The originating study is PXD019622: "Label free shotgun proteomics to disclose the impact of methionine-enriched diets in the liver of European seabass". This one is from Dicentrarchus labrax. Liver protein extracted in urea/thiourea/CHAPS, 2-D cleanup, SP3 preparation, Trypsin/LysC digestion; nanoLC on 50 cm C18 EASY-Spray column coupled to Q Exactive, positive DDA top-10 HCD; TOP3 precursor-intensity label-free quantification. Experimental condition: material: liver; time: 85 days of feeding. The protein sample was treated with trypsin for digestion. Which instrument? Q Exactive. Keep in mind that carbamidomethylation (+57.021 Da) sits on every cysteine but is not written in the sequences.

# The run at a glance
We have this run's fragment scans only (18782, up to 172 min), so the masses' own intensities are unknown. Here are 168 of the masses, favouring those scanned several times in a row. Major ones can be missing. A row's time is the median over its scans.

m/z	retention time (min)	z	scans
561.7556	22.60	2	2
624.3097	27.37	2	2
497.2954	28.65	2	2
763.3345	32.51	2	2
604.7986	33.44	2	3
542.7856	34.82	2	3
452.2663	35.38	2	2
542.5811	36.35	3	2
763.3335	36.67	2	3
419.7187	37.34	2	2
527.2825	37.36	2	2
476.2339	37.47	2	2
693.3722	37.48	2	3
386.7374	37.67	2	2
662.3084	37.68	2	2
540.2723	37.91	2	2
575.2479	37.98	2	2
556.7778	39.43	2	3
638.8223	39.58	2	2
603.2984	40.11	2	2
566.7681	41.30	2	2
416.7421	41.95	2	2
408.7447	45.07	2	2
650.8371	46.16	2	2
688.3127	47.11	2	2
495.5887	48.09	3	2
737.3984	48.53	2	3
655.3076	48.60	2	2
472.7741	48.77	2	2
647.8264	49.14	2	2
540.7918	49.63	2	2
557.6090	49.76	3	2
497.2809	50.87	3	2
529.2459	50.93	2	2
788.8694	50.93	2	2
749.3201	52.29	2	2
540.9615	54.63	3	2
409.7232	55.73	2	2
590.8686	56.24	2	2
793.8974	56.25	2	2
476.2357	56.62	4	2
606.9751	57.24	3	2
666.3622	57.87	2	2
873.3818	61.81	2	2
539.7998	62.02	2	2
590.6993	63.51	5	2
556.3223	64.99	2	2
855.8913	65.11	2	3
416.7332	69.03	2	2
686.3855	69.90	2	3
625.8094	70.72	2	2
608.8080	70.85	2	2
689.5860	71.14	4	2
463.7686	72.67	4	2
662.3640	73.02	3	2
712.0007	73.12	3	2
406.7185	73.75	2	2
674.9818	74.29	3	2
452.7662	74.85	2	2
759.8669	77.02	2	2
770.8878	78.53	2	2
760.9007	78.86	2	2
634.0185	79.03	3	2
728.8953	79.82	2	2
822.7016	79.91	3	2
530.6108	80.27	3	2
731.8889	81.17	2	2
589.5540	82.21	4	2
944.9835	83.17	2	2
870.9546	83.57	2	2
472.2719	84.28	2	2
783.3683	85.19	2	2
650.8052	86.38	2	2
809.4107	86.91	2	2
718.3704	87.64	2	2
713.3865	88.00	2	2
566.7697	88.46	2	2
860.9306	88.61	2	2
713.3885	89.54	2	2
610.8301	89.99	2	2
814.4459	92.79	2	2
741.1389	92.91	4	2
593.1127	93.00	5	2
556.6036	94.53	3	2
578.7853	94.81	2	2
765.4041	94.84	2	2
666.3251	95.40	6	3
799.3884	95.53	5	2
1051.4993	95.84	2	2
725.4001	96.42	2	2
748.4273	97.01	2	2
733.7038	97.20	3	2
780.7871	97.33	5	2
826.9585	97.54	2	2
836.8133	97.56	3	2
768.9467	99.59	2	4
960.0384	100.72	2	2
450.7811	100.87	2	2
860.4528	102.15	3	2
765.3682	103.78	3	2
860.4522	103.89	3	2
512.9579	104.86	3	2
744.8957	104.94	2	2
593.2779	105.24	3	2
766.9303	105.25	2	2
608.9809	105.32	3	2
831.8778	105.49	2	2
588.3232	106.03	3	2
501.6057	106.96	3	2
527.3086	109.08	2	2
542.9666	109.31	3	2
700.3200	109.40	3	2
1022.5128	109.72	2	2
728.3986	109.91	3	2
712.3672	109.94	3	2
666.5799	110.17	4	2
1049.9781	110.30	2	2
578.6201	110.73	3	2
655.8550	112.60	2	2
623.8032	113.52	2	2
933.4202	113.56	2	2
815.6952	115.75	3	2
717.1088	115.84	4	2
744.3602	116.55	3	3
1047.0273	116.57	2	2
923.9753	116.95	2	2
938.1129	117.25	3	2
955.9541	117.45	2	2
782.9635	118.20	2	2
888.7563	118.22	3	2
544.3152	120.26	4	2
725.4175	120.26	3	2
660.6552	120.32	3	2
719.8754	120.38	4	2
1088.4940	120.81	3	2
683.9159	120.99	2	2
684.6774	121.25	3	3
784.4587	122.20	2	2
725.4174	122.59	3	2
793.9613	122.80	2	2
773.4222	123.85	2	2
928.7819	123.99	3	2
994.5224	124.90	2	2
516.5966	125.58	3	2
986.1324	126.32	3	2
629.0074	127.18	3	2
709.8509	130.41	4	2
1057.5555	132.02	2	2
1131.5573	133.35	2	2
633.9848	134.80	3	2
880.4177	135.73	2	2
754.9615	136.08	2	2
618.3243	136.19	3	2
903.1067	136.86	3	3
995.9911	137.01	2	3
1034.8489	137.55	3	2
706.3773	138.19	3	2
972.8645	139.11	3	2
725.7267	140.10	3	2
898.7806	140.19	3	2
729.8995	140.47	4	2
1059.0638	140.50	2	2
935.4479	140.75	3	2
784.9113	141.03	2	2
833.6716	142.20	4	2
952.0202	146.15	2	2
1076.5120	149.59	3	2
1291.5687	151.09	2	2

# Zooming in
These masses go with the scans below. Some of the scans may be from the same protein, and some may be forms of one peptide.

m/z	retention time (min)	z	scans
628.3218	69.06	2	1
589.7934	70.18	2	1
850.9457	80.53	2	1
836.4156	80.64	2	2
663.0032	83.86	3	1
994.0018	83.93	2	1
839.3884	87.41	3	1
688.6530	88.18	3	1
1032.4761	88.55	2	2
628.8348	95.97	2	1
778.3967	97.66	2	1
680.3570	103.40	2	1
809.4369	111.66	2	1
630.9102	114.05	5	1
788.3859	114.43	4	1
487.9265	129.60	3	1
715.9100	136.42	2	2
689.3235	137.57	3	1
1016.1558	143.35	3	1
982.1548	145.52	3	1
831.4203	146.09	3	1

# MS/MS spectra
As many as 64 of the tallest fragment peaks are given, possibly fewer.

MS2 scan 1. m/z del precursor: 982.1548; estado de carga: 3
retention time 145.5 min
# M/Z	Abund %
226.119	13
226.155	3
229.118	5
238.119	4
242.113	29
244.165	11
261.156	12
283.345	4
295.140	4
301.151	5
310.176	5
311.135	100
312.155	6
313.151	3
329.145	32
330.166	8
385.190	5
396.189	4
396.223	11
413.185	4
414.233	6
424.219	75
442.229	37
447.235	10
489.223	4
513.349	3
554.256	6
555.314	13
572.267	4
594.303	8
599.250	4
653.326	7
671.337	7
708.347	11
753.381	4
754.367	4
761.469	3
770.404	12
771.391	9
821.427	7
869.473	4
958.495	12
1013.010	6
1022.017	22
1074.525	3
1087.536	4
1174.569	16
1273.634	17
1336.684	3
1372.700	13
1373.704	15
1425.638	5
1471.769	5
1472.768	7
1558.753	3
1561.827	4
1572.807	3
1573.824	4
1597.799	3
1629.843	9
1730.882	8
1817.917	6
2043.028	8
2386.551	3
Annotation: 261.156 -> y3, 447.235 -> y4, 594.303 -> y5, 708.347 -> y6, 821.427 -> y7, 958.495 -> y8, 1174.569 -> y10, 1273.634 -> y11, 1372.700 -> y12, 1471.769 -> y13, 1572.807 -> y14, 1629.843 -> y15, 1730.882 -> y16, 1817.917 -> y17, 2043.028 -> y20, 1022.017 -> y20++, 1087.536 -> y21++, 242.113 -> b2, 329.145 -> b3, 442.229 -> b4, 555.314 -> b5, 771.391 -> b7, 1013.010 -> y20-H2O++, 311.135 -> b3-H2O, 424.219 -> b4-H2O, 753.381 -> b7-H2O, 754.367 -> b7-NH3, 301.151 -> a3, 414.233 -> a4, 226.119 -> PGA internal, 229.118 -> LD internal, 312.155 -> LDT-H2O internal, 313.151 -> PGAS internal, 330.166 -> LDT internal, 1373.704 -> y12 13C, 1472.768 -> y13 13C
Proposed sequence: (ac)-AQSILDTMPGASTGTVVVTDHLNFWGGK (confidence 99%)
From: Aldehyde dehydrogenase 9 family, member A1a, tandem duplicate 2 (LOC127350611, A0A8P4JYZ5)

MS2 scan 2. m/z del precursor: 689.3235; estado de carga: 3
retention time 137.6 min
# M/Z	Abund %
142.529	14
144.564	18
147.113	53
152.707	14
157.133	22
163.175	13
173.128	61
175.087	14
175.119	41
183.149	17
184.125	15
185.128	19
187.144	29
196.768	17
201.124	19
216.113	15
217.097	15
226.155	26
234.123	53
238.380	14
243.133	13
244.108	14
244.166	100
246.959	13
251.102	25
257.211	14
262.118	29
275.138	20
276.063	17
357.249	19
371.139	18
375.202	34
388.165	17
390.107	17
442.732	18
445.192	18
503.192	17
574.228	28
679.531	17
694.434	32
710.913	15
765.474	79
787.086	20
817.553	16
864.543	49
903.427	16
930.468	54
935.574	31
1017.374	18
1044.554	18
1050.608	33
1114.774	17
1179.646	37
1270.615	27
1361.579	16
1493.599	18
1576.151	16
Annotation: 147.113 -> y1, 244.166 -> y2, 357.249 -> y3, 930.468 -> y8, 262.118 -> b2, 375.202 -> b3, 226.155 -> y2-H2O, 244.108 -> b2-H2O, 234.123 -> a2, 388.165 -> CNL internal, 390.107 -> DCN internal, 503.192 -> DCNL internal
Proposed sequence: NFLDGDEMTLADCNLLPK (confidence 90%)
From: Chloride intracellular channel protein (clic4, A0A8C4DGH1)

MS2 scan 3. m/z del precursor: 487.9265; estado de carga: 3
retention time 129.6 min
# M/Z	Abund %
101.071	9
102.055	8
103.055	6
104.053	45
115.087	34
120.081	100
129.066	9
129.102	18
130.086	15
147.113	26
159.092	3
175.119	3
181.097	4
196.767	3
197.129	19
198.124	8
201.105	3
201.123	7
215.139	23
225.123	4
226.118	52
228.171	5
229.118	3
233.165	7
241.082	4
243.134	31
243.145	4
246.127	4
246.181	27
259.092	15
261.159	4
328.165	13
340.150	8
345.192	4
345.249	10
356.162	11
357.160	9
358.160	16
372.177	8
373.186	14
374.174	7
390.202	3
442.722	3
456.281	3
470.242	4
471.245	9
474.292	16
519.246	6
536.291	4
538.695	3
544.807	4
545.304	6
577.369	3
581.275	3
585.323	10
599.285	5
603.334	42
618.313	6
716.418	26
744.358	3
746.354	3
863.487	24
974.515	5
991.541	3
Annotation: 147.113 -> y1, 246.181 -> y2, 345.249 -> y3, 474.292 -> y4, 603.334 -> y5, 716.418 -> y6, 863.487 -> y7, 991.541 -> y8, 544.807 -> y9++, 243.134 -> b2, 374.174 -> b3, 599.285 -> b5, 746.354 -> b6, 129.102 -> y1-H2O, 130.086 -> y1-NH3, 228.171 -> y2-H2O, 456.281 -> y4-H2O, 585.323 -> y5-H2O, 974.515 -> y8-NH3, 536.291 -> y9-NH3++, 225.123 -> b2-H2O, 356.162 -> b3-H2O, 581.275 -> b5-H2O, 102.055 -> a1, 215.139 -> a2, 198.124 -> PQ-CO internal, 201.123 -> EV-CO internal, 226.118 -> PQ internal, 229.118 -> EV internal, 233.165 -> FL-CO internal, 241.082 -> EE-H2O internal, 259.092 -> EE internal, 261.159 -> FL internal, 340.150 -> EEV-H2O internal, 357.160 -> MPQ internal, 358.160 -> EEV internal, 372.177 -> LEE internal, 373.186 -> PQF internal, 390.202 -> FLE internal, 470.242 -> IMPQ internal, 471.245 -> LEEV internal, 519.246 -> FLEE internal, 744.358 -> PQFLEE internal, 101.071 -> imm. Q, 104.053 -> imm. M, 120.081 -> imm. F, 545.304 -> y9++ 13C
Proposed sequence: EIMPQFLEEVVK (confidence 99%)
From: Aldehyde dehydrogenase 9 family, member A1a, tandem duplicate 2 (LOC127350611, A0A8P4JYZ5)

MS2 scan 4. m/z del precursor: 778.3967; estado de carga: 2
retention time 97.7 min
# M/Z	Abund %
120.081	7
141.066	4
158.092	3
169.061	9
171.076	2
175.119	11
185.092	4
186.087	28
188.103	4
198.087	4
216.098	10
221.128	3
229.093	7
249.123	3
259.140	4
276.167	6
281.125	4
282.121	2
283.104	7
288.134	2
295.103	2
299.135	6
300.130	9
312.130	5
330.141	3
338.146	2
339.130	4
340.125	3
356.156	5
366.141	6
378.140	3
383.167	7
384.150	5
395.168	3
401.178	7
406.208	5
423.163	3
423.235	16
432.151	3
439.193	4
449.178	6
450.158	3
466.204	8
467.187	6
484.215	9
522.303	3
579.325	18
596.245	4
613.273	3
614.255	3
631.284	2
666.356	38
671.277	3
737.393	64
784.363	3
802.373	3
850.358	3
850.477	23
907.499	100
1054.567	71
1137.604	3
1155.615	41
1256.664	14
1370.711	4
Annotation: 175.119 -> y1, 276.167 -> y2, 423.235 -> y3, 522.303 -> y4, 579.325 -> y5, 666.356 -> y6, 737.393 -> y7, 850.477 -> y8, 907.499 -> y9, 1054.567 -> y10, 1155.615 -> y11, 1256.664 -> y12, 1370.711 -> y13, 186.087 -> b2, 300.130 -> b3, 401.178 -> b4, 259.140 -> y2-NH3, 406.208 -> y3-NH3, 1137.604 -> y11-H2O, 169.061 -> b2-NH3, 282.121 -> b3-H2O, 283.104 -> b3-NH3, 383.167 -> b4-H2O, 384.150 -> b4-NH3, 484.215 -> b5-H2O, 631.284 -> b6-H2O, 802.373 -> b8-NH3, 158.092 -> a2, 188.103 -> NT-CO internal, 198.087 -> NT-H2O internal, 216.098 -> NT internal, 221.128 -> TF-CO internal, 229.093 -> NN internal, 249.123 -> TF internal, 312.130 -> NNT-H2O internal, 330.141 -> NNT internal, 120.081 -> imm. F
Proposed sequence: ANNTTFGLASGVFTR (confidence 99%)
From: Aldehyde dehydrogenase 9 family, member A1a, tandem duplicate 2 (LOC127350611, A0A8P4JYZ5)

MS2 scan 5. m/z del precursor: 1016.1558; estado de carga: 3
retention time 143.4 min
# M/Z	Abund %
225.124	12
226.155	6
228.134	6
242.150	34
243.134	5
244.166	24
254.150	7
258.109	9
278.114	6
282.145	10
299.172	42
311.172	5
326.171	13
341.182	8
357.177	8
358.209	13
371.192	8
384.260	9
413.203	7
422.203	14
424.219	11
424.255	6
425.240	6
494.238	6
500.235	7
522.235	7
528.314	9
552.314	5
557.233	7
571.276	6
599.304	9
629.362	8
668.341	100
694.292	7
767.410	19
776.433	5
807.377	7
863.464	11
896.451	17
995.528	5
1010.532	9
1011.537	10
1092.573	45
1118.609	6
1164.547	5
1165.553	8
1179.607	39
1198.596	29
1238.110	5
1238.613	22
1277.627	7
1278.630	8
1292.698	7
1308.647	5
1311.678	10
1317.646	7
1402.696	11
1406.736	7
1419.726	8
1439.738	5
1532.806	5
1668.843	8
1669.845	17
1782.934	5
Annotation: 424.219 -> y4, 668.341 -> y6, 767.410 -> y7, 896.451 -> y8, 995.528 -> y9, 1092.573 -> y10, 1179.607 -> y11, 1292.698 -> y12, 1406.736 -> y13, 242.150 -> b3, 357.177 -> b4, 599.304 -> b6, 258.109 -> AAD internal, 278.114 -> GGY internal, 326.171 -> PVE internal, 371.192 -> AADL internal, 413.203 -> SPVE internal, 425.240 -> PVEV internal, 522.235 -> TCFI internal
Proposed sequence: VAADLEAGTCFIN(deam)NYNISPVEVPFGGYK (confidence 45%); else VAADLEAGTCFINN(deam)YNISPVEVPFGGYK (confidence 40%)
From: Aldehyde dehydrogenase 9 family, member A1a, tandem duplicate 2 (LOC127350611, A0A8P4JYZ5)

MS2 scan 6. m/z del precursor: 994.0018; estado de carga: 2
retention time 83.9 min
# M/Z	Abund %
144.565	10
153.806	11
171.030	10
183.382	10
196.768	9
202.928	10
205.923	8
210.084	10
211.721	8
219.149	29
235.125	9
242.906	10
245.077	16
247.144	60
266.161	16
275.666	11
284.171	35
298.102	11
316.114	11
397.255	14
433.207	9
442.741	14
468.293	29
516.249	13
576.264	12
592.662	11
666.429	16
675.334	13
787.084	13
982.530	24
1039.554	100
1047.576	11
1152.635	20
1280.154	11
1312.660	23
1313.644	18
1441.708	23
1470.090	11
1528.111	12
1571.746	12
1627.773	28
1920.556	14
Annotation: 284.171 -> y2, 397.255 -> y3, 468.293 -> y4, 666.429 -> y6, 982.530 -> y10, 1039.554 -> y11, 1152.635 -> y12, 1312.660 -> y13, 1441.708 -> y14, 1627.773 -> y16, 247.144 -> b2, 675.334 -> b6, 266.161 -> y2-H2O, 219.149 -> a2, 298.102 -> GEE-H2O internal, 316.114 -> GEE internal
Proposed sequence: VFIGEECIGGGSDVVALHK (confidence 99%)
From: Glutaredoxin-1 (GLRX1, E6ZG15)

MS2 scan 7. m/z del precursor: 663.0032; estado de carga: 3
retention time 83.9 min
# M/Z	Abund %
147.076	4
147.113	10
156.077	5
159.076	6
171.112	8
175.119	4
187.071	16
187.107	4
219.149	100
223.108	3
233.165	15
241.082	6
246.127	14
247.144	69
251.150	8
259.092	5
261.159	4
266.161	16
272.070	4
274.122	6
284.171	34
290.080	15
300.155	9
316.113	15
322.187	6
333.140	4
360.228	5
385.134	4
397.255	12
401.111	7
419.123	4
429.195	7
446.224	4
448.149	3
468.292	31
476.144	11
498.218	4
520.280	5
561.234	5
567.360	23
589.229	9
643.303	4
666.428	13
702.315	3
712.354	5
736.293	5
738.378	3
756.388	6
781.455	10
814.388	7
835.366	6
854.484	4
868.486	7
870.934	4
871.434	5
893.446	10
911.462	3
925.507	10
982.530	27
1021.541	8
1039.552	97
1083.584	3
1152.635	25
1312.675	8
Same neutral mass as scan 6, in a different charge state and at about the same time. The peaks in common include that scan's y2, y3, y4, y6, y10, y11, y12 and y13.
Annotation: 147.113 -> y1, 284.171 -> y2, 397.255 -> y3, 468.292 -> y4, 567.360 -> y5, 666.428 -> y6, 781.455 -> y7, 868.486 -> y8, 925.507 -> y9, 982.530 -> y10, 1039.552 -> y11, 520.280 -> y11++, 1152.635 -> y12, 1312.675 -> y13, 814.388 -> y16++, 870.934 -> y17++, 247.144 -> b2, 360.228 -> b3, 835.366 -> b7, 266.161 -> y2-H2O, 1021.541 -> y11-H2O, 712.354 -> y14-H2O++, 219.149 -> a2, 159.076 -> GE-CO internal, 171.112 -> IG internal, 187.071 -> GE internal, 233.165 -> FI-CO internal, 241.082 -> EE-H2O internal, 246.127 -> CI-CO internal, 251.150 -> LH internal, 259.092 -> EE internal, 261.159 -> FI internal, 272.070 -> EC-H2O internal, 274.122 -> CI internal, 290.080 -> EC internal, 300.155 -> IGE internal, 316.113 -> GEE internal, 322.187 -> ALH internal, 401.111 -> EEC-H2O internal, 419.123 -> EEC internal, 429.195 -> IGEE internal, 476.144 -> GEEC internal, 871.434 -> y17++ 13C
Proposed sequence: VFIGEECIGGGSDVVALHK (confidence 99%)
From: Glutaredoxin-1 (GLRX1, E6ZG15)

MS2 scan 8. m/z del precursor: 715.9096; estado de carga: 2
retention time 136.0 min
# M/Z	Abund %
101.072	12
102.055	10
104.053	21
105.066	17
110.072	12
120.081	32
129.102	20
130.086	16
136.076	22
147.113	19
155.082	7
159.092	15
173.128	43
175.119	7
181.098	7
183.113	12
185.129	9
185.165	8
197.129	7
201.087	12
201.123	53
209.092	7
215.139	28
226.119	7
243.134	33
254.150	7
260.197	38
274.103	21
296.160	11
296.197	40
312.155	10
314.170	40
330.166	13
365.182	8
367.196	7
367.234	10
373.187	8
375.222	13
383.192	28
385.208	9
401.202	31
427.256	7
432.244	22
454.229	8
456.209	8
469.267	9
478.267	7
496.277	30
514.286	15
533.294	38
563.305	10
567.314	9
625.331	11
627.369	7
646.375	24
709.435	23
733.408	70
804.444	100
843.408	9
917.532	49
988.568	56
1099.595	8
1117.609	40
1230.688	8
Annotation: 147.113 -> y1, 260.197 -> y2, 375.222 -> y3, 432.244 -> y4, 533.294 -> y5, 646.375 -> y6, 733.408 -> y7, 804.444 -> y8, 917.532 -> y9, 988.568 -> y10, 1117.609 -> y11, 1230.688 -> y12, 201.123 -> b2, 514.286 -> b5, 627.369 -> b6, 129.102 -> y1-H2O, 130.086 -> y1-NH3, 1099.595 -> y11-H2O, 183.113 -> b2-H2O, 296.197 -> b3-H2O, 496.277 -> b5-H2O, 173.128 -> a2, 185.129 -> AL internal, 197.129 -> LT-H2O internal, 201.087 -> EA internal, 215.139 -> LT internal, 243.134 -> IE internal, 274.103 -> TGD internal, 296.160 -> IEA-H2O internal, 312.155 -> SIE-H2O internal, 314.170 -> IEA internal, 330.166 -> SIE internal, 385.208 -> EALA internal, 401.202 -> SIEA internal, 427.256 -> IEAL internal, 102.055 -> imm. E
Proposed sequence: LSIEALASLTGDLK (confidence 99%)
From: creatine kinase (CKB, A0A8C4EF99)

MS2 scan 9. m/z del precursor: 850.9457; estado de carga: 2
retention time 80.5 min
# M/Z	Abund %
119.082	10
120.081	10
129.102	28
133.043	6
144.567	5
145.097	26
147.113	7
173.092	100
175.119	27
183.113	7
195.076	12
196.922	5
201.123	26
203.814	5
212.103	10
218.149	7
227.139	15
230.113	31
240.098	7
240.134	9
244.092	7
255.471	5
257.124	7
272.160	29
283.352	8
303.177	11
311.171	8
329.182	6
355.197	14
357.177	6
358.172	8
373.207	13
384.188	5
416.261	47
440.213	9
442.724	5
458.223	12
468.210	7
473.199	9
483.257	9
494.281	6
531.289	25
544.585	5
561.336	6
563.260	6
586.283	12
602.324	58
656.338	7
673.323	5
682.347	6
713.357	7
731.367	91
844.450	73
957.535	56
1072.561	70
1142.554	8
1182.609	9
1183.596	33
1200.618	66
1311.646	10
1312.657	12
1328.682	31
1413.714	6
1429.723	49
Annotation: 175.119 -> y1, 303.177 -> y2, 416.261 -> y3, 531.289 -> y4, 602.324 -> y5, 731.367 -> y6, 844.450 -> y7, 957.535 -> y8, 1072.561 -> y9, 1200.618 -> y10, 1328.682 -> y11, 1429.723 -> y12, 173.092 -> b2, 272.160 -> b3, 373.207 -> b4, 713.357 -> y6-H2O, 1182.609 -> y10-H2O, 1183.596 -> y10-NH3, 1311.646 -> y11-NH3, 355.197 -> b4-H2O, 483.257 -> b5-H2O, 145.097 -> a2, 183.113 -> VT-H2O internal, 201.123 -> VT internal, 212.103 -> TQ-H2O internal, 230.113 -> TQ internal, 244.092 -> QD internal, 257.124 -> QQ internal, 311.171 -> VTQ-H2O internal, 329.182 -> VTQ internal, 357.177 -> QDL internal, 358.172 -> TQQ internal, 473.199 -> TQQD internal, 1312.657 -> y11-NH3 13C
Proposed sequence: TAVTQQDLIEADLQR (confidence 99%)
From: Retinol dehydrogenase 1 (rdh1, A0A8C4IL34)

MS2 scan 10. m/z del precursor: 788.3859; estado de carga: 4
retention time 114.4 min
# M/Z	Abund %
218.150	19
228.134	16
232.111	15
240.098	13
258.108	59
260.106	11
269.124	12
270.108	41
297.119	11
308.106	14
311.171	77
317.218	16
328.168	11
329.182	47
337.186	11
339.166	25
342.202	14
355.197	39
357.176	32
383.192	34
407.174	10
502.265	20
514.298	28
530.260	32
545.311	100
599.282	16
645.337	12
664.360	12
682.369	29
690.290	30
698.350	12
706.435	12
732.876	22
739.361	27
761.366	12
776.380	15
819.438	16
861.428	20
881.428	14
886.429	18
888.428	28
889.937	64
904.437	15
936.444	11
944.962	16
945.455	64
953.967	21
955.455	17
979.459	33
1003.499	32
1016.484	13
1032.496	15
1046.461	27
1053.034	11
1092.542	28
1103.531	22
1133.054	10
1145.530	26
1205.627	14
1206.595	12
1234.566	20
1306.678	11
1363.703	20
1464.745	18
Annotation: 218.150 -> y2, 317.218 -> y3, 545.311 -> y5, 682.369 -> y6, 979.459 -> y8, 1092.542 -> y9, 1205.627 -> y10, 1306.678 -> y11, 1363.703 -> y12, 1464.745 -> y13, 732.876 -> y13++, 861.428 -> y16++, 889.937 -> y17++, 953.967 -> y18++, 1003.499 -> y19++, 1053.034 -> y20++, 1133.054 -> y21++, 258.108 -> b3, 357.176 -> b4, 739.361 -> b8, 886.429 -> b9, 1046.461 -> b10, 1145.530 -> b11, 881.428 -> y17-NH3++, 944.962 -> y18-H2O++, 240.098 -> b3-H2O, 339.166 -> b4-H2O, 329.182 -> a4, 228.134 -> VQ internal, 232.111 -> CV-CO internal, 260.106 -> CV internal, 270.108 -> PDG internal, 308.106 -> FC internal, 328.168 -> PMV internal, 383.192 -> PDGL internal, 407.174 -> FCV internal, 530.260 -> PDGLF internal, 690.290 -> PDGLFC internal
Proposed sequence: EAGVPDGLFCVVQGGAETGTLLCHHPMVAK (confidence 99%)
From: Aldehyde dehydrogenase 9 family, member A1a, tandem duplicate 2 (LOC127350611, A0A8P4JYZ5)

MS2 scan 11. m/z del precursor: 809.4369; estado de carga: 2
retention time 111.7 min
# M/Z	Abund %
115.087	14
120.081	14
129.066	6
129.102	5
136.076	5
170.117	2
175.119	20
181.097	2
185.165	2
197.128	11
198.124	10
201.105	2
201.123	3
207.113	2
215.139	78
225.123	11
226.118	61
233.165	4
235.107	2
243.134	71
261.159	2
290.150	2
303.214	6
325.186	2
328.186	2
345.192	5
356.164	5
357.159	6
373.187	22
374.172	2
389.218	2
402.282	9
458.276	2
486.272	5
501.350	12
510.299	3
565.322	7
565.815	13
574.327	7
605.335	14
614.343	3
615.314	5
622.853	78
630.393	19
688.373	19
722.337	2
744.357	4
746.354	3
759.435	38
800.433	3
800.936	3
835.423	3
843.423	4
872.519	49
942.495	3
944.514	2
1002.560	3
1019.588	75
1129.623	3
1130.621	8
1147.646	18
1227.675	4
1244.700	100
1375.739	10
Compared with scan 3, this peptide measures about 156.10 Da heavier. Shared peaks include that scan's b2, b3 and b6. Shifted by that mass: scan 3's y1 to 303.214 (y2 here), y2 to 402.282 (y3 here), y3 to 501.350 (y4 here), y4 to 630.393 (y5 here), y5 to 759.435 (y6 here).
Annotation: 175.119 -> y1, 303.214 -> y2, 402.282 -> y3, 501.350 -> y4, 630.393 -> y5, 759.435 -> y6, 872.519 -> y7, 1019.588 -> y8, 510.299 -> y8++, 1147.646 -> y9, 574.327 -> y9++, 1244.700 -> y10, 622.853 -> y10++, 1375.739 -> y11, 688.373 -> y11++, 243.134 -> b2, 374.172 -> b3, 746.354 -> b6, 1002.560 -> y8-NH3, 1130.621 -> y9-NH3, 565.322 -> y9-H2O++, 565.815 -> y9-NH3++, 1227.675 -> y10-NH3, 614.343 -> y10-NH3++, 225.123 -> b2-H2O, 356.164 -> b3-H2O, 215.139 -> a2, 800.433 -> p-H2O++, 198.124 -> PQ-CO internal, 226.118 -> PQ internal, 233.165 -> FL-CO internal, 261.159 -> FL internal, 328.186 -> EVV internal, 357.159 -> MPQ internal, 373.187 -> PQF internal, 389.218 -> QFL internal, 486.272 -> PQFL internal, 615.314 -> PQFLE internal, 744.357 -> PQFLEE internal, 120.081 -> imm. F, 800.936 -> p-H2O++ 13C
Proposed sequence: EIMPQFLEEVVKR (confidence 99%)
From: Aldehyde dehydrogenase 9 family, member A1a, tandem duplicate 2 (LOC127350611, A0A8P4JYZ5)

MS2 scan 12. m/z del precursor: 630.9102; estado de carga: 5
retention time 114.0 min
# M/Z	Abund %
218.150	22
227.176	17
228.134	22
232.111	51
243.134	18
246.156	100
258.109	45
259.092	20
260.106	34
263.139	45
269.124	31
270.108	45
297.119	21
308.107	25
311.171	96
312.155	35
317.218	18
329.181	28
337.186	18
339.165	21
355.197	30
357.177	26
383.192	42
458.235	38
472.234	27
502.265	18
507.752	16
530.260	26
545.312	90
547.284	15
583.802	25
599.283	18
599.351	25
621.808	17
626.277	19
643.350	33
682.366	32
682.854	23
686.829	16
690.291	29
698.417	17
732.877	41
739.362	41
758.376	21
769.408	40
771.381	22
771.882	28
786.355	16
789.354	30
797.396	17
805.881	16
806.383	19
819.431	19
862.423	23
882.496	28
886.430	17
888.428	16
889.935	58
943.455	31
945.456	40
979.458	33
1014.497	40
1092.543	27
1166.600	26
Same neutral mass as scan 10, in a different charge state and at about the same time. Recurring here: scan 10's y2, y3, y5, y6, y8, y9, y13++ and y17++.
Annotation: 218.150 -> y2, 317.218 -> y3, 545.312 -> y5, 682.366 -> y6, 819.431 -> y7, 979.458 -> y8, 1092.543 -> y9, 732.877 -> y13++, 797.396 -> y14++, 889.935 -> y17++, 258.109 -> b3, 357.177 -> b4, 626.277 -> b7, 739.362 -> b8, 886.430 -> b9, 339.165 -> b4-H2O, 329.181 -> a4, 228.134 -> AGV internal, 270.108 -> PDG internal, 312.155 -> VPD internal, 383.192 -> PDGL internal, 530.260 -> PDGLF internal, 690.291 -> PDGLFC internal
Proposed sequence: EAGVPDGLFCVVQGGAETGTLLCHHPMVAK (confidence 99%)
From: Aldehyde dehydrogenase 9 family, member A1a, tandem duplicate 2 (LOC127350611, A0A8P4JYZ5)

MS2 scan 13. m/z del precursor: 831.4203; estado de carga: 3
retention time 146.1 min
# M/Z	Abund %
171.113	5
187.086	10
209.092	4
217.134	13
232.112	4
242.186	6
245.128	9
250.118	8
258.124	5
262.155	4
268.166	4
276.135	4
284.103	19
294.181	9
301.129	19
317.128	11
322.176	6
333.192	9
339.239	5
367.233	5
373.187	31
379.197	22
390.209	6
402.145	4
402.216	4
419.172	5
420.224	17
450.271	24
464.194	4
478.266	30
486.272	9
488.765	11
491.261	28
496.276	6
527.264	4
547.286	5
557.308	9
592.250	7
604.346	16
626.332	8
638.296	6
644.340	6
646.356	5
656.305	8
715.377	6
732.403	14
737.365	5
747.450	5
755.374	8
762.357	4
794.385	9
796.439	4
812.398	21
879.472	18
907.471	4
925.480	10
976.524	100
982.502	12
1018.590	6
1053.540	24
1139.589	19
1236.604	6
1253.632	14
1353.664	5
Annotation: 333.192 -> y2, 420.224 -> y3, 491.261 -> y4, 604.346 -> y5, 732.403 -> y6, 879.472 -> y7, 976.524 -> y8, 488.765 -> y8++, 1139.589 -> y9, 1253.632 -> y10, 496.276 -> b5, 656.305 -> b6, 755.374 -> b7, 812.398 -> b8, 925.480 -> b9, 982.502 -> b10, 1053.540 -> b11, 1353.664 -> b13, 402.216 -> y3-H2O, 715.377 -> y6-NH3, 1236.604 -> y10-NH3, 209.092 -> b2-H2O, 322.176 -> b3-H2O, 379.197 -> b4-H2O, 478.266 -> b5-H2O, 638.296 -> b6-H2O, 737.365 -> b7-H2O, 794.385 -> b8-H2O, 907.471 -> b9-H2O, 171.113 -> LG internal, 217.134 -> PF-CO internal, 245.128 -> PF internal, 258.124 -> AW internal, 268.166 -> PLG internal, 276.135 -> FQ internal, 301.129 -> WN internal, 317.128 -> GVC internal, 367.233 -> PLGV internal, 373.187 -> PFQ internal, 464.194 -> WNY internal, 486.272 -> PFQI internal, 527.264 -> PLGVC internal, 557.308 -> PFQIA internal, 626.332 -> PLGVCV internal, 644.340 -> PFQIAS internal
Proposed sequence: EPLGVCVGIGAWNYPFQIASWK (confidence 99%)
From: Aldehyde dehydrogenase 9 family, member A1a, tandem duplicate 2 (LOC127350611, A0A8P4JYZ5)

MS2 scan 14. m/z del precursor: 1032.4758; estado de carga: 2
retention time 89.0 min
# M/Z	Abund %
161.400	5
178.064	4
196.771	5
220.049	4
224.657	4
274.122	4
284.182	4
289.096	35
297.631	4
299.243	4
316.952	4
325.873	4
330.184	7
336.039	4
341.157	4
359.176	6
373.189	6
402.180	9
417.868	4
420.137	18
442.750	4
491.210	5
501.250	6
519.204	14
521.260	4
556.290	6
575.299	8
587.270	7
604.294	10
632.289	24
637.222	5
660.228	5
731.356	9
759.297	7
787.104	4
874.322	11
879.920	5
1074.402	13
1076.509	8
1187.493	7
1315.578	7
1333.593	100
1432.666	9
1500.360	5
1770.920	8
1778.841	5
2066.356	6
Annotation: 575.299 -> y5, 1076.509 -> y10, 1333.593 -> y12, 1432.666 -> y13, 373.189 -> b3, 501.250 -> b4, 632.289 -> b5, 731.356 -> b6, 1315.578 -> y12-H2O, 604.294 -> a5, 274.122 -> LC internal, 289.096 -> CQ internal, 359.176 -> QMV internal, 402.180 -> LCQ internal, 420.137 -> CQM internal, 519.204 -> CQMV internal, 660.228 -> PCGSEE internal
Proposed sequence: VLCQMVPCGSEEVDEAIK (confidence 90%)
From: Aldehyde dehydrogenase 9 family, member A1a, tandem duplicate 2 (LOC127350611, A0A8P4JYZ5)

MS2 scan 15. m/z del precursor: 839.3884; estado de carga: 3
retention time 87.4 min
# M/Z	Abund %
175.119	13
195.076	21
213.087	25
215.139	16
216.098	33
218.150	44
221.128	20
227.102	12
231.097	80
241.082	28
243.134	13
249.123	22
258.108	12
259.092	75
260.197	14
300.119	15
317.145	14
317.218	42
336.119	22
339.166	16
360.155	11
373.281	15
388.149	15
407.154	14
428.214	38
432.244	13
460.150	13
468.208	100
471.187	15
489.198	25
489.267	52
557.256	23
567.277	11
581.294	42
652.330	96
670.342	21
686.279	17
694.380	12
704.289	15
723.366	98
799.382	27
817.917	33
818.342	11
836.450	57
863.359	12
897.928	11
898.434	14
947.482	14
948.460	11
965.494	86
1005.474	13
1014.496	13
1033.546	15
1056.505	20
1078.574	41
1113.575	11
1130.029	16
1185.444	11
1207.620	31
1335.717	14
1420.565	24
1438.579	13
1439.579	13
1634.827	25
Annotation: 218.150 -> y2, 317.218 -> y3, 432.244 -> y4, 489.267 -> y5, 652.330 -> y6, 723.366 -> y7, 836.450 -> y8, 965.494 -> y9, 1078.574 -> y10, 1207.620 -> y11, 1335.717 -> y12, 1634.827 -> y15, 817.917 -> y15++, 897.928 -> y16++, 948.460 -> y17++, 1005.474 -> y18++, 259.092 -> b2, 1438.579 -> b12, 947.482 -> y9-H2O, 241.082 -> b2-H2O, 388.149 -> b3-H2O, 489.198 -> b4-H2O, 704.289 -> b6-H2O, 1420.565 -> b12-H2O, 231.097 -> a2, 215.139 -> EI-CO internal, 216.098 -> TN internal, 221.128 -> FT-CO internal, 243.134 -> EI internal, 249.123 -> FT internal, 300.119 -> PSD internal, 317.145 -> TNT internal, 336.119 -> YGD internal, 407.154 -> AYGD internal, 428.214 -> PSDK internal, 460.150 -> CPSD internal, 557.256 -> PSDKE internal, 670.342 -> PSDKEI internal, 898.434 -> y16++ 13C, 1439.579 -> b12 13C
Proposed sequence: EEFTNTCPSDKEIEIAYGDVAK (confidence 99%)
From: Chloride intracellular channel protein (clic4, A0A8C4DGH1)

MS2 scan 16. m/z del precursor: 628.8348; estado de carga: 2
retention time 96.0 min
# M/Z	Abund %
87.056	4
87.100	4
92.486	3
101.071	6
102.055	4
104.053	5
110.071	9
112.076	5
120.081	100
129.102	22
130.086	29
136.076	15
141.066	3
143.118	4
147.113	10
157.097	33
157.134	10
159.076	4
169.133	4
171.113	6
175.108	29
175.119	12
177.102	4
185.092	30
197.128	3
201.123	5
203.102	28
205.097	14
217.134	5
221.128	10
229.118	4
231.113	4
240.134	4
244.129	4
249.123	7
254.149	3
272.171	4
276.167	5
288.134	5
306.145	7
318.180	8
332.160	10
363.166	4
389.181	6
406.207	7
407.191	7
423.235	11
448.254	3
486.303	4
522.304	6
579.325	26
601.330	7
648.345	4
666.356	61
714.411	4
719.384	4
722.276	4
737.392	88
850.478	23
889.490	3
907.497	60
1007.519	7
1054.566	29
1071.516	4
Relative to scan 4, this peptide measures about 299.12 Da lighter. Recurring here: scan 4's y3, y4, y5, y6, y7, y8, y9 and y10.
Annotation: 175.119 -> y1, 276.167 -> y2, 423.235 -> y3, 522.304 -> y4, 579.325 -> y5, 666.356 -> y6, 737.392 -> y7, 850.478 -> y8, 907.497 -> y9, 1054.566 -> y10, 203.102 -> b2, 407.191 -> b4, 406.207 -> y3-NH3, 648.345 -> y6-H2O, 719.384 -> y7-H2O, 889.490 -> y9-H2O, 185.092 -> b2-H2O, 332.160 -> b3-H2O, 389.181 -> b4-H2O, 175.108 -> a2, 129.102 -> GV-CO internal, 141.066 -> AS-H2O internal, 143.118 -> GL-CO internal, 157.097 -> GV internal, 159.076 -> AS internal, 171.113 -> GL internal, 177.102 -> FG-CO internal, 205.097 -> FG internal, 221.128 -> TF-CO internal, 231.113 -> TF-H2O internal, 244.129 -> SGV internal, 249.123 -> TF internal, 288.134 -> TFG-H2O internal, 306.145 -> TFG internal, 318.180 -> FGL internal, 120.081 -> imm. F
Proposed sequence: TTFGLASGVFTR (confidence 99%)
From: Aldehyde dehydrogenase 9 family, member A1a, tandem duplicate 2 (LOC127350611, A0A8P4JYZ5)

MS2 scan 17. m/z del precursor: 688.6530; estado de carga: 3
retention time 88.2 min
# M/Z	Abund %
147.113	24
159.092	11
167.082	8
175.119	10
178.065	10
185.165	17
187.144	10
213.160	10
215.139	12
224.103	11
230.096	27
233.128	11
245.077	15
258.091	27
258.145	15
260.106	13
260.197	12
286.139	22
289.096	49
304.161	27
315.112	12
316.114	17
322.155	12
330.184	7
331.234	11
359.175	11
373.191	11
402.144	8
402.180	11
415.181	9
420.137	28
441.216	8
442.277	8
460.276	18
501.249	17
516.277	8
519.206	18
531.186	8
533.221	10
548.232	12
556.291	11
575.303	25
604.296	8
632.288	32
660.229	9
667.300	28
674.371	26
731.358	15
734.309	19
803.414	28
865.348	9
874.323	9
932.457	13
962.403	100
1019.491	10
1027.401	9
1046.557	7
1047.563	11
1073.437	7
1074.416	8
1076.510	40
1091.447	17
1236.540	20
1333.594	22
Same neutral mass as scan 14, at another charge. Recurring here: scan 14's b3, b4, b5, b6, y5, y10 and y12.
Annotation: 147.113 -> y1, 260.197 -> y2, 331.234 -> y3, 460.276 -> y4, 575.303 -> y5, 674.371 -> y6, 803.414 -> y7, 932.457 -> y8, 1019.491 -> y9, 1076.510 -> y10, 1236.540 -> y11, 1333.594 -> y12, 667.300 -> y12++, 213.160 -> b2, 373.191 -> b3, 501.249 -> b4, 632.288 -> b5, 731.358 -> b6, 185.165 -> a2, 604.296 -> a5, 315.112 -> PCG internal, 316.114 -> DEA internal, 359.175 -> QMV internal, 402.144 -> PCGS internal, 402.180 -> LCQ internal, 415.181 -> VDEA internal, 420.137 -> CQM internal, 519.206 -> CQMV internal, 531.186 -> PCGSE internal, 533.221 -> LCQM internal, 660.229 -> PCGSEE internal
Proposed sequence: VLCQMVPCGSEEVDEAIK (confidence 99%)
From: Aldehyde dehydrogenase 9 family, member A1a, tandem duplicate 2 (LOC127350611, A0A8P4JYZ5)

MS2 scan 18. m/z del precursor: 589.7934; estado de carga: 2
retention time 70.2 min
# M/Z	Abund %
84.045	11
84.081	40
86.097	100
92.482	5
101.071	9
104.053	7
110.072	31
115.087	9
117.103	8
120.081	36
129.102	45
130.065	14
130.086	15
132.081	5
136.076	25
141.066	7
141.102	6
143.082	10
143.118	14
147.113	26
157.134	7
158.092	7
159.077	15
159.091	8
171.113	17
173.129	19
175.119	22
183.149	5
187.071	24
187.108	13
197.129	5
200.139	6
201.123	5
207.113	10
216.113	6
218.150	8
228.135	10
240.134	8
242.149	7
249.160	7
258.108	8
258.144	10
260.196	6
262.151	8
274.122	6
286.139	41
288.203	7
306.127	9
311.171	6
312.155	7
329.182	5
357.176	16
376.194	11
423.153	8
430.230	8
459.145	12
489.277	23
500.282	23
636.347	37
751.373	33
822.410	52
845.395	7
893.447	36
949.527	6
Annotation: 175.119 -> y1, 262.151 -> y2, 376.194 -> y3, 489.277 -> y4, 636.347 -> y5, 751.373 -> y6, 822.410 -> y7, 893.447 -> y8, 187.071 -> b2, 286.139 -> b3, 357.176 -> b4, 158.092 -> y1-NH3, 159.077 -> a2, 258.144 -> a3, 329.182 -> a4, 115.087 -> AA-CO internal, 143.082 -> AA internal, 143.118 -> VA-CO internal, 171.113 -> VA internal, 200.139 -> IN-CO internal, 228.135 -> IN internal, 242.149 -> VAA internal, 258.108 -> AAD internal, 86.097 -> imm. L/I, 120.081 -> imm. F
Proposed sequence: ADVAADFINSR (confidence 99%)
From: NEDD8-activating enzyme E1 catalytic subunit (LOC127377636, A0A8C4H059)

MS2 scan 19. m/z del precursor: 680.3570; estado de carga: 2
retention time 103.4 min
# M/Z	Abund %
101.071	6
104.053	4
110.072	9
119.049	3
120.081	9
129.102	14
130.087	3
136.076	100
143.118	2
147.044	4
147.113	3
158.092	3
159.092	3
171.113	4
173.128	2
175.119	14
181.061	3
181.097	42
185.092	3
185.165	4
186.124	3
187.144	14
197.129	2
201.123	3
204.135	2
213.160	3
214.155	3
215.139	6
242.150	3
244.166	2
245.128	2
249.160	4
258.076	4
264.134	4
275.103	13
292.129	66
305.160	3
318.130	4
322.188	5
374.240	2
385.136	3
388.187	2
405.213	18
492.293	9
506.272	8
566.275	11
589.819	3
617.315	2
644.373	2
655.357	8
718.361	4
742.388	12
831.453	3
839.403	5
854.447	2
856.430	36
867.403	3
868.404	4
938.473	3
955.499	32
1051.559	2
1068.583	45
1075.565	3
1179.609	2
Annotation: 175.119 -> y1, 322.188 -> y2, 492.293 -> y4, 655.357 -> y5, 742.388 -> y6, 856.430 -> y7, 955.499 -> y8, 1068.583 -> y9, 292.129 -> b2, 405.213 -> b3, 158.092 -> y1-NH3, 305.160 -> y2-NH3, 839.403 -> y7-NH3, 938.473 -> y8-NH3, 1051.559 -> y9-NH3, 1179.609 -> y10-NH3, 589.819 -> y10-H2O++, 275.103 -> b2-NH3, 388.187 -> b3-NH3, 264.134 -> a2, 143.118 -> GL-CO internal, 171.113 -> GL internal, 185.165 -> LV-CO internal, 213.160 -> LV internal, 214.155 -> QL-CO internal, 242.150 -> QL internal, 101.071 -> imm. Q, 120.081 -> imm. F, 136.076 -> imm. Y
Proposed sequence: YQLVNSYGLFR (confidence 99%)
From: Lipase maturation factor (lmf2a, A0A8C4IKK0)

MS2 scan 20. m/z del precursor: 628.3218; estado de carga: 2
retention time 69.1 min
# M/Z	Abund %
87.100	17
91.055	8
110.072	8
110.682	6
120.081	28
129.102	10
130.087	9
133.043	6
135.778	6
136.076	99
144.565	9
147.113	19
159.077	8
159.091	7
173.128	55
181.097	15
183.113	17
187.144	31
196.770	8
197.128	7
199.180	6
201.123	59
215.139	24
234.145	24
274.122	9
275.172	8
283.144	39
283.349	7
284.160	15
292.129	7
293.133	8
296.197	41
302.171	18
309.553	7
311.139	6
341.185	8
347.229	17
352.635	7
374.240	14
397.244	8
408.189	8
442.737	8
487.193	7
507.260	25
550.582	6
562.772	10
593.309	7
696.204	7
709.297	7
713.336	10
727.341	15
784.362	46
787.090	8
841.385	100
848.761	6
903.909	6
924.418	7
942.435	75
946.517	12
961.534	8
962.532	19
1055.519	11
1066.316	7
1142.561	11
Annotation: 147.113 -> y1, 234.145 -> y2, 347.229 -> y3, 507.260 -> y4, 727.341 -> y6, 784.362 -> y7, 841.385 -> y8, 942.435 -> y9, 1055.519 -> y10, 1142.561 -> y11, 201.123 -> b2, 129.102 -> y1-H2O, 130.087 -> y1-NH3, 924.418 -> y9-H2O, 562.772 -> y11-H2O++, 183.113 -> b2-H2O, 296.197 -> b3-H2O, 397.244 -> b4-H2O, 173.128 -> a2, 159.077 -> TG internal, 187.144 -> LT-CO internal, 197.128 -> LT-H2O internal, 215.139 -> LT internal, 274.122 -> CL internal, 284.160 -> SLT-H2O internal, 302.171 -> SLT internal, 133.043 -> imm. C(cam), 136.076 -> imm. Y
Proposed sequence: LSLTGGGYCLSK (confidence 99%)
From: Retinol dehydrogenase 1 (rdh1, A0A8C4IL34)

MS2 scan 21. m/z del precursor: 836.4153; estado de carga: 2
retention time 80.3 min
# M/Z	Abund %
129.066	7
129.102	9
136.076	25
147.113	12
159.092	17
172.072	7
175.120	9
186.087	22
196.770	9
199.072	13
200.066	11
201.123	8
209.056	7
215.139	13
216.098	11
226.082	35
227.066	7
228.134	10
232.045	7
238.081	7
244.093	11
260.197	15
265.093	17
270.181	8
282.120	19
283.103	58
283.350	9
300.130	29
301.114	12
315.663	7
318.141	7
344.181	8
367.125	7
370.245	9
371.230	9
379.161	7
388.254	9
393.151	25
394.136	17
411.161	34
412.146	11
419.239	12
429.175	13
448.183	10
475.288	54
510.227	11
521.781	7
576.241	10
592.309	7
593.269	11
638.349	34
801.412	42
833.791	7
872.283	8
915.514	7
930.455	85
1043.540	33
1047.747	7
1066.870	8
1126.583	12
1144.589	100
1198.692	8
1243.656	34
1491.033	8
Annotation: 147.113 -> y1, 260.197 -> y2, 388.254 -> y3, 475.288 -> y4, 638.349 -> y5, 801.412 -> y6, 930.455 -> y7, 1043.540 -> y8, 1144.589 -> y9, 1243.656 -> y10, 244.093 -> b2, 301.114 -> b3, 429.175 -> b4, 129.102 -> y1-H2O, 370.245 -> y3-H2O, 371.230 -> y3-NH3, 1126.583 -> y9-H2O, 226.082 -> b2-H2O, 227.066 -> b2-NH3, 283.103 -> b3-H2O, 411.161 -> b4-H2O, 412.146 -> b4-NH3, 510.227 -> b5-H2O, 216.098 -> a2, 172.072 -> NG internal, 186.087 -> GQ internal, 201.123 -> VT internal, 215.139 -> TI internal, 228.134 -> QV internal, 300.130 -> NGQ internal, 344.181 -> TIE internal, 379.161 -> YSQ internal, 136.076 -> imm. Y
Proposed sequence: ENGQVTIEYYSQLK (confidence 99%)
From: Aldehyde dehydrogenase 9 family, member A1a, tandem duplicate 2 (LOC127350611, A0A8P4JYZ5)

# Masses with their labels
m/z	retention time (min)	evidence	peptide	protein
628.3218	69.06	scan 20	LSLTGGGYCLSK	rdh1
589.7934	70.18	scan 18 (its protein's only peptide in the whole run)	ADVAADFINSR	NEDD8-activating enzyme E1 catalytic subunit (A0A8C4H059) (rests on one peptide)
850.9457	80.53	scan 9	TAVTQQDLIEADLQR	rdh1
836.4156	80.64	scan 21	ENGQVTIEYYSQLK	Aldehyde dehydrogenase 9 family, member A1a, tandem duplicate 2 (A0A8P4JYZ5)
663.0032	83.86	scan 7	VFIGEECIGGGSDVVALHK	GLRX1
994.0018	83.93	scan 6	VFIGEECIGGGSDVVALHK	GLRX1
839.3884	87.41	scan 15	EEFTNTCPSDKEIEIAYGDVAK	clic4
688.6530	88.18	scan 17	VLCQMVPCGSEEVDEAIK	Aldehyde dehydrogenase 9 family, member A1a, tandem duplicate 2 (A0A8P4JYZ5)
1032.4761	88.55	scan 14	VLCQMVPCGSEEVDEAIK	Aldehyde dehydrogenase 9 family, member A1a, tandem duplicate 2 (A0A8P4JYZ5)
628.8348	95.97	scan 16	TTFGLASGVFTR	Aldehyde dehydrogenase 9 family, member A1a, tandem duplicate 2 (A0A8P4JYZ5)
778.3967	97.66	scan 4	ANNTTFGLASGVFTR	Aldehyde dehydrogenase 9 family, member A1a, tandem duplicate 2 (A0A8P4JYZ5)
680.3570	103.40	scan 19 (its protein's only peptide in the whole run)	YQLVNSYGLFR	lmf2a (rests on one peptide)
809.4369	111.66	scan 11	EIMPQFLEEVVKR	Aldehyde dehydrogenase 9 family, member A1a, tandem duplicate 2 (A0A8P4JYZ5)
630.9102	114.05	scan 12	EAGVPDGLFCVVQGGAETGTLLCHHPMVAK	Aldehyde dehydrogenase 9 family, member A1a, tandem duplicate 2 (A0A8P4JYZ5)
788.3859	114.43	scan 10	EAGVPDGLFCVVQGGAETGTLLCHHPMVAK	Aldehyde dehydrogenase 9 family, member A1a, tandem duplicate 2 (A0A8P4JYZ5)
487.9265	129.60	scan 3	EIMPQFLEEVVK	Aldehyde dehydrogenase 9 family, member A1a, tandem duplicate 2 (A0A8P4JYZ5)
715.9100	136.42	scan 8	LSIEALASLTGDLK	CKB
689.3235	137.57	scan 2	NFLDGDEMTLADCNLLPK	clic4
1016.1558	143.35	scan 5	VAADLEAGTCFIN(deam)NYNISPVEVPFGGYK (uncertain)	Aldehyde dehydrogenase 9 family, member A1a, tandem duplicate 2 (A0A8P4JYZ5)
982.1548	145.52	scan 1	(ac)-AQSILDTMPGASTGTVVVTDHLNFWGGK	Aldehyde dehydrogenase 9 family, member A1a, tandem duplicate 2 (A0A8P4JYZ5)
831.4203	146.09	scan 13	EPLGVCVGIGAWNYPFQIASWK	Aldehyde dehydrogenase 9 family, member A1a, tandem duplicate 2 (A0A8P4JYZ5)

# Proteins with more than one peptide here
- Scans 1, 3, 4, 5, 10, 11, 12, 13, 14, 16, 17 and 21: 10 peptides of Aldehyde dehydrogenase 9 family, member A1a, tandem duplicate 2 (LOC127350611, A0A8P4JYZ5). These scans cover residues 43-70, 91-108, 197-218, 250-279, 351-363, 464-478, 486-513 and 520-533 of its 546 residues.
- Scans 2 and 15: 2 peptides of Chloride intracellular channel protein (clic4, A0A8C4DGH1). These scans cover residues 176-193 and 227-248 of its 252 residues.
- Scans 9 and 20: 2 peptides of Retinol dehydrogenase 1 (rdh1, A0A8C4IL34). These scans cover residues 219-230 and 261-275 of its 363 residues.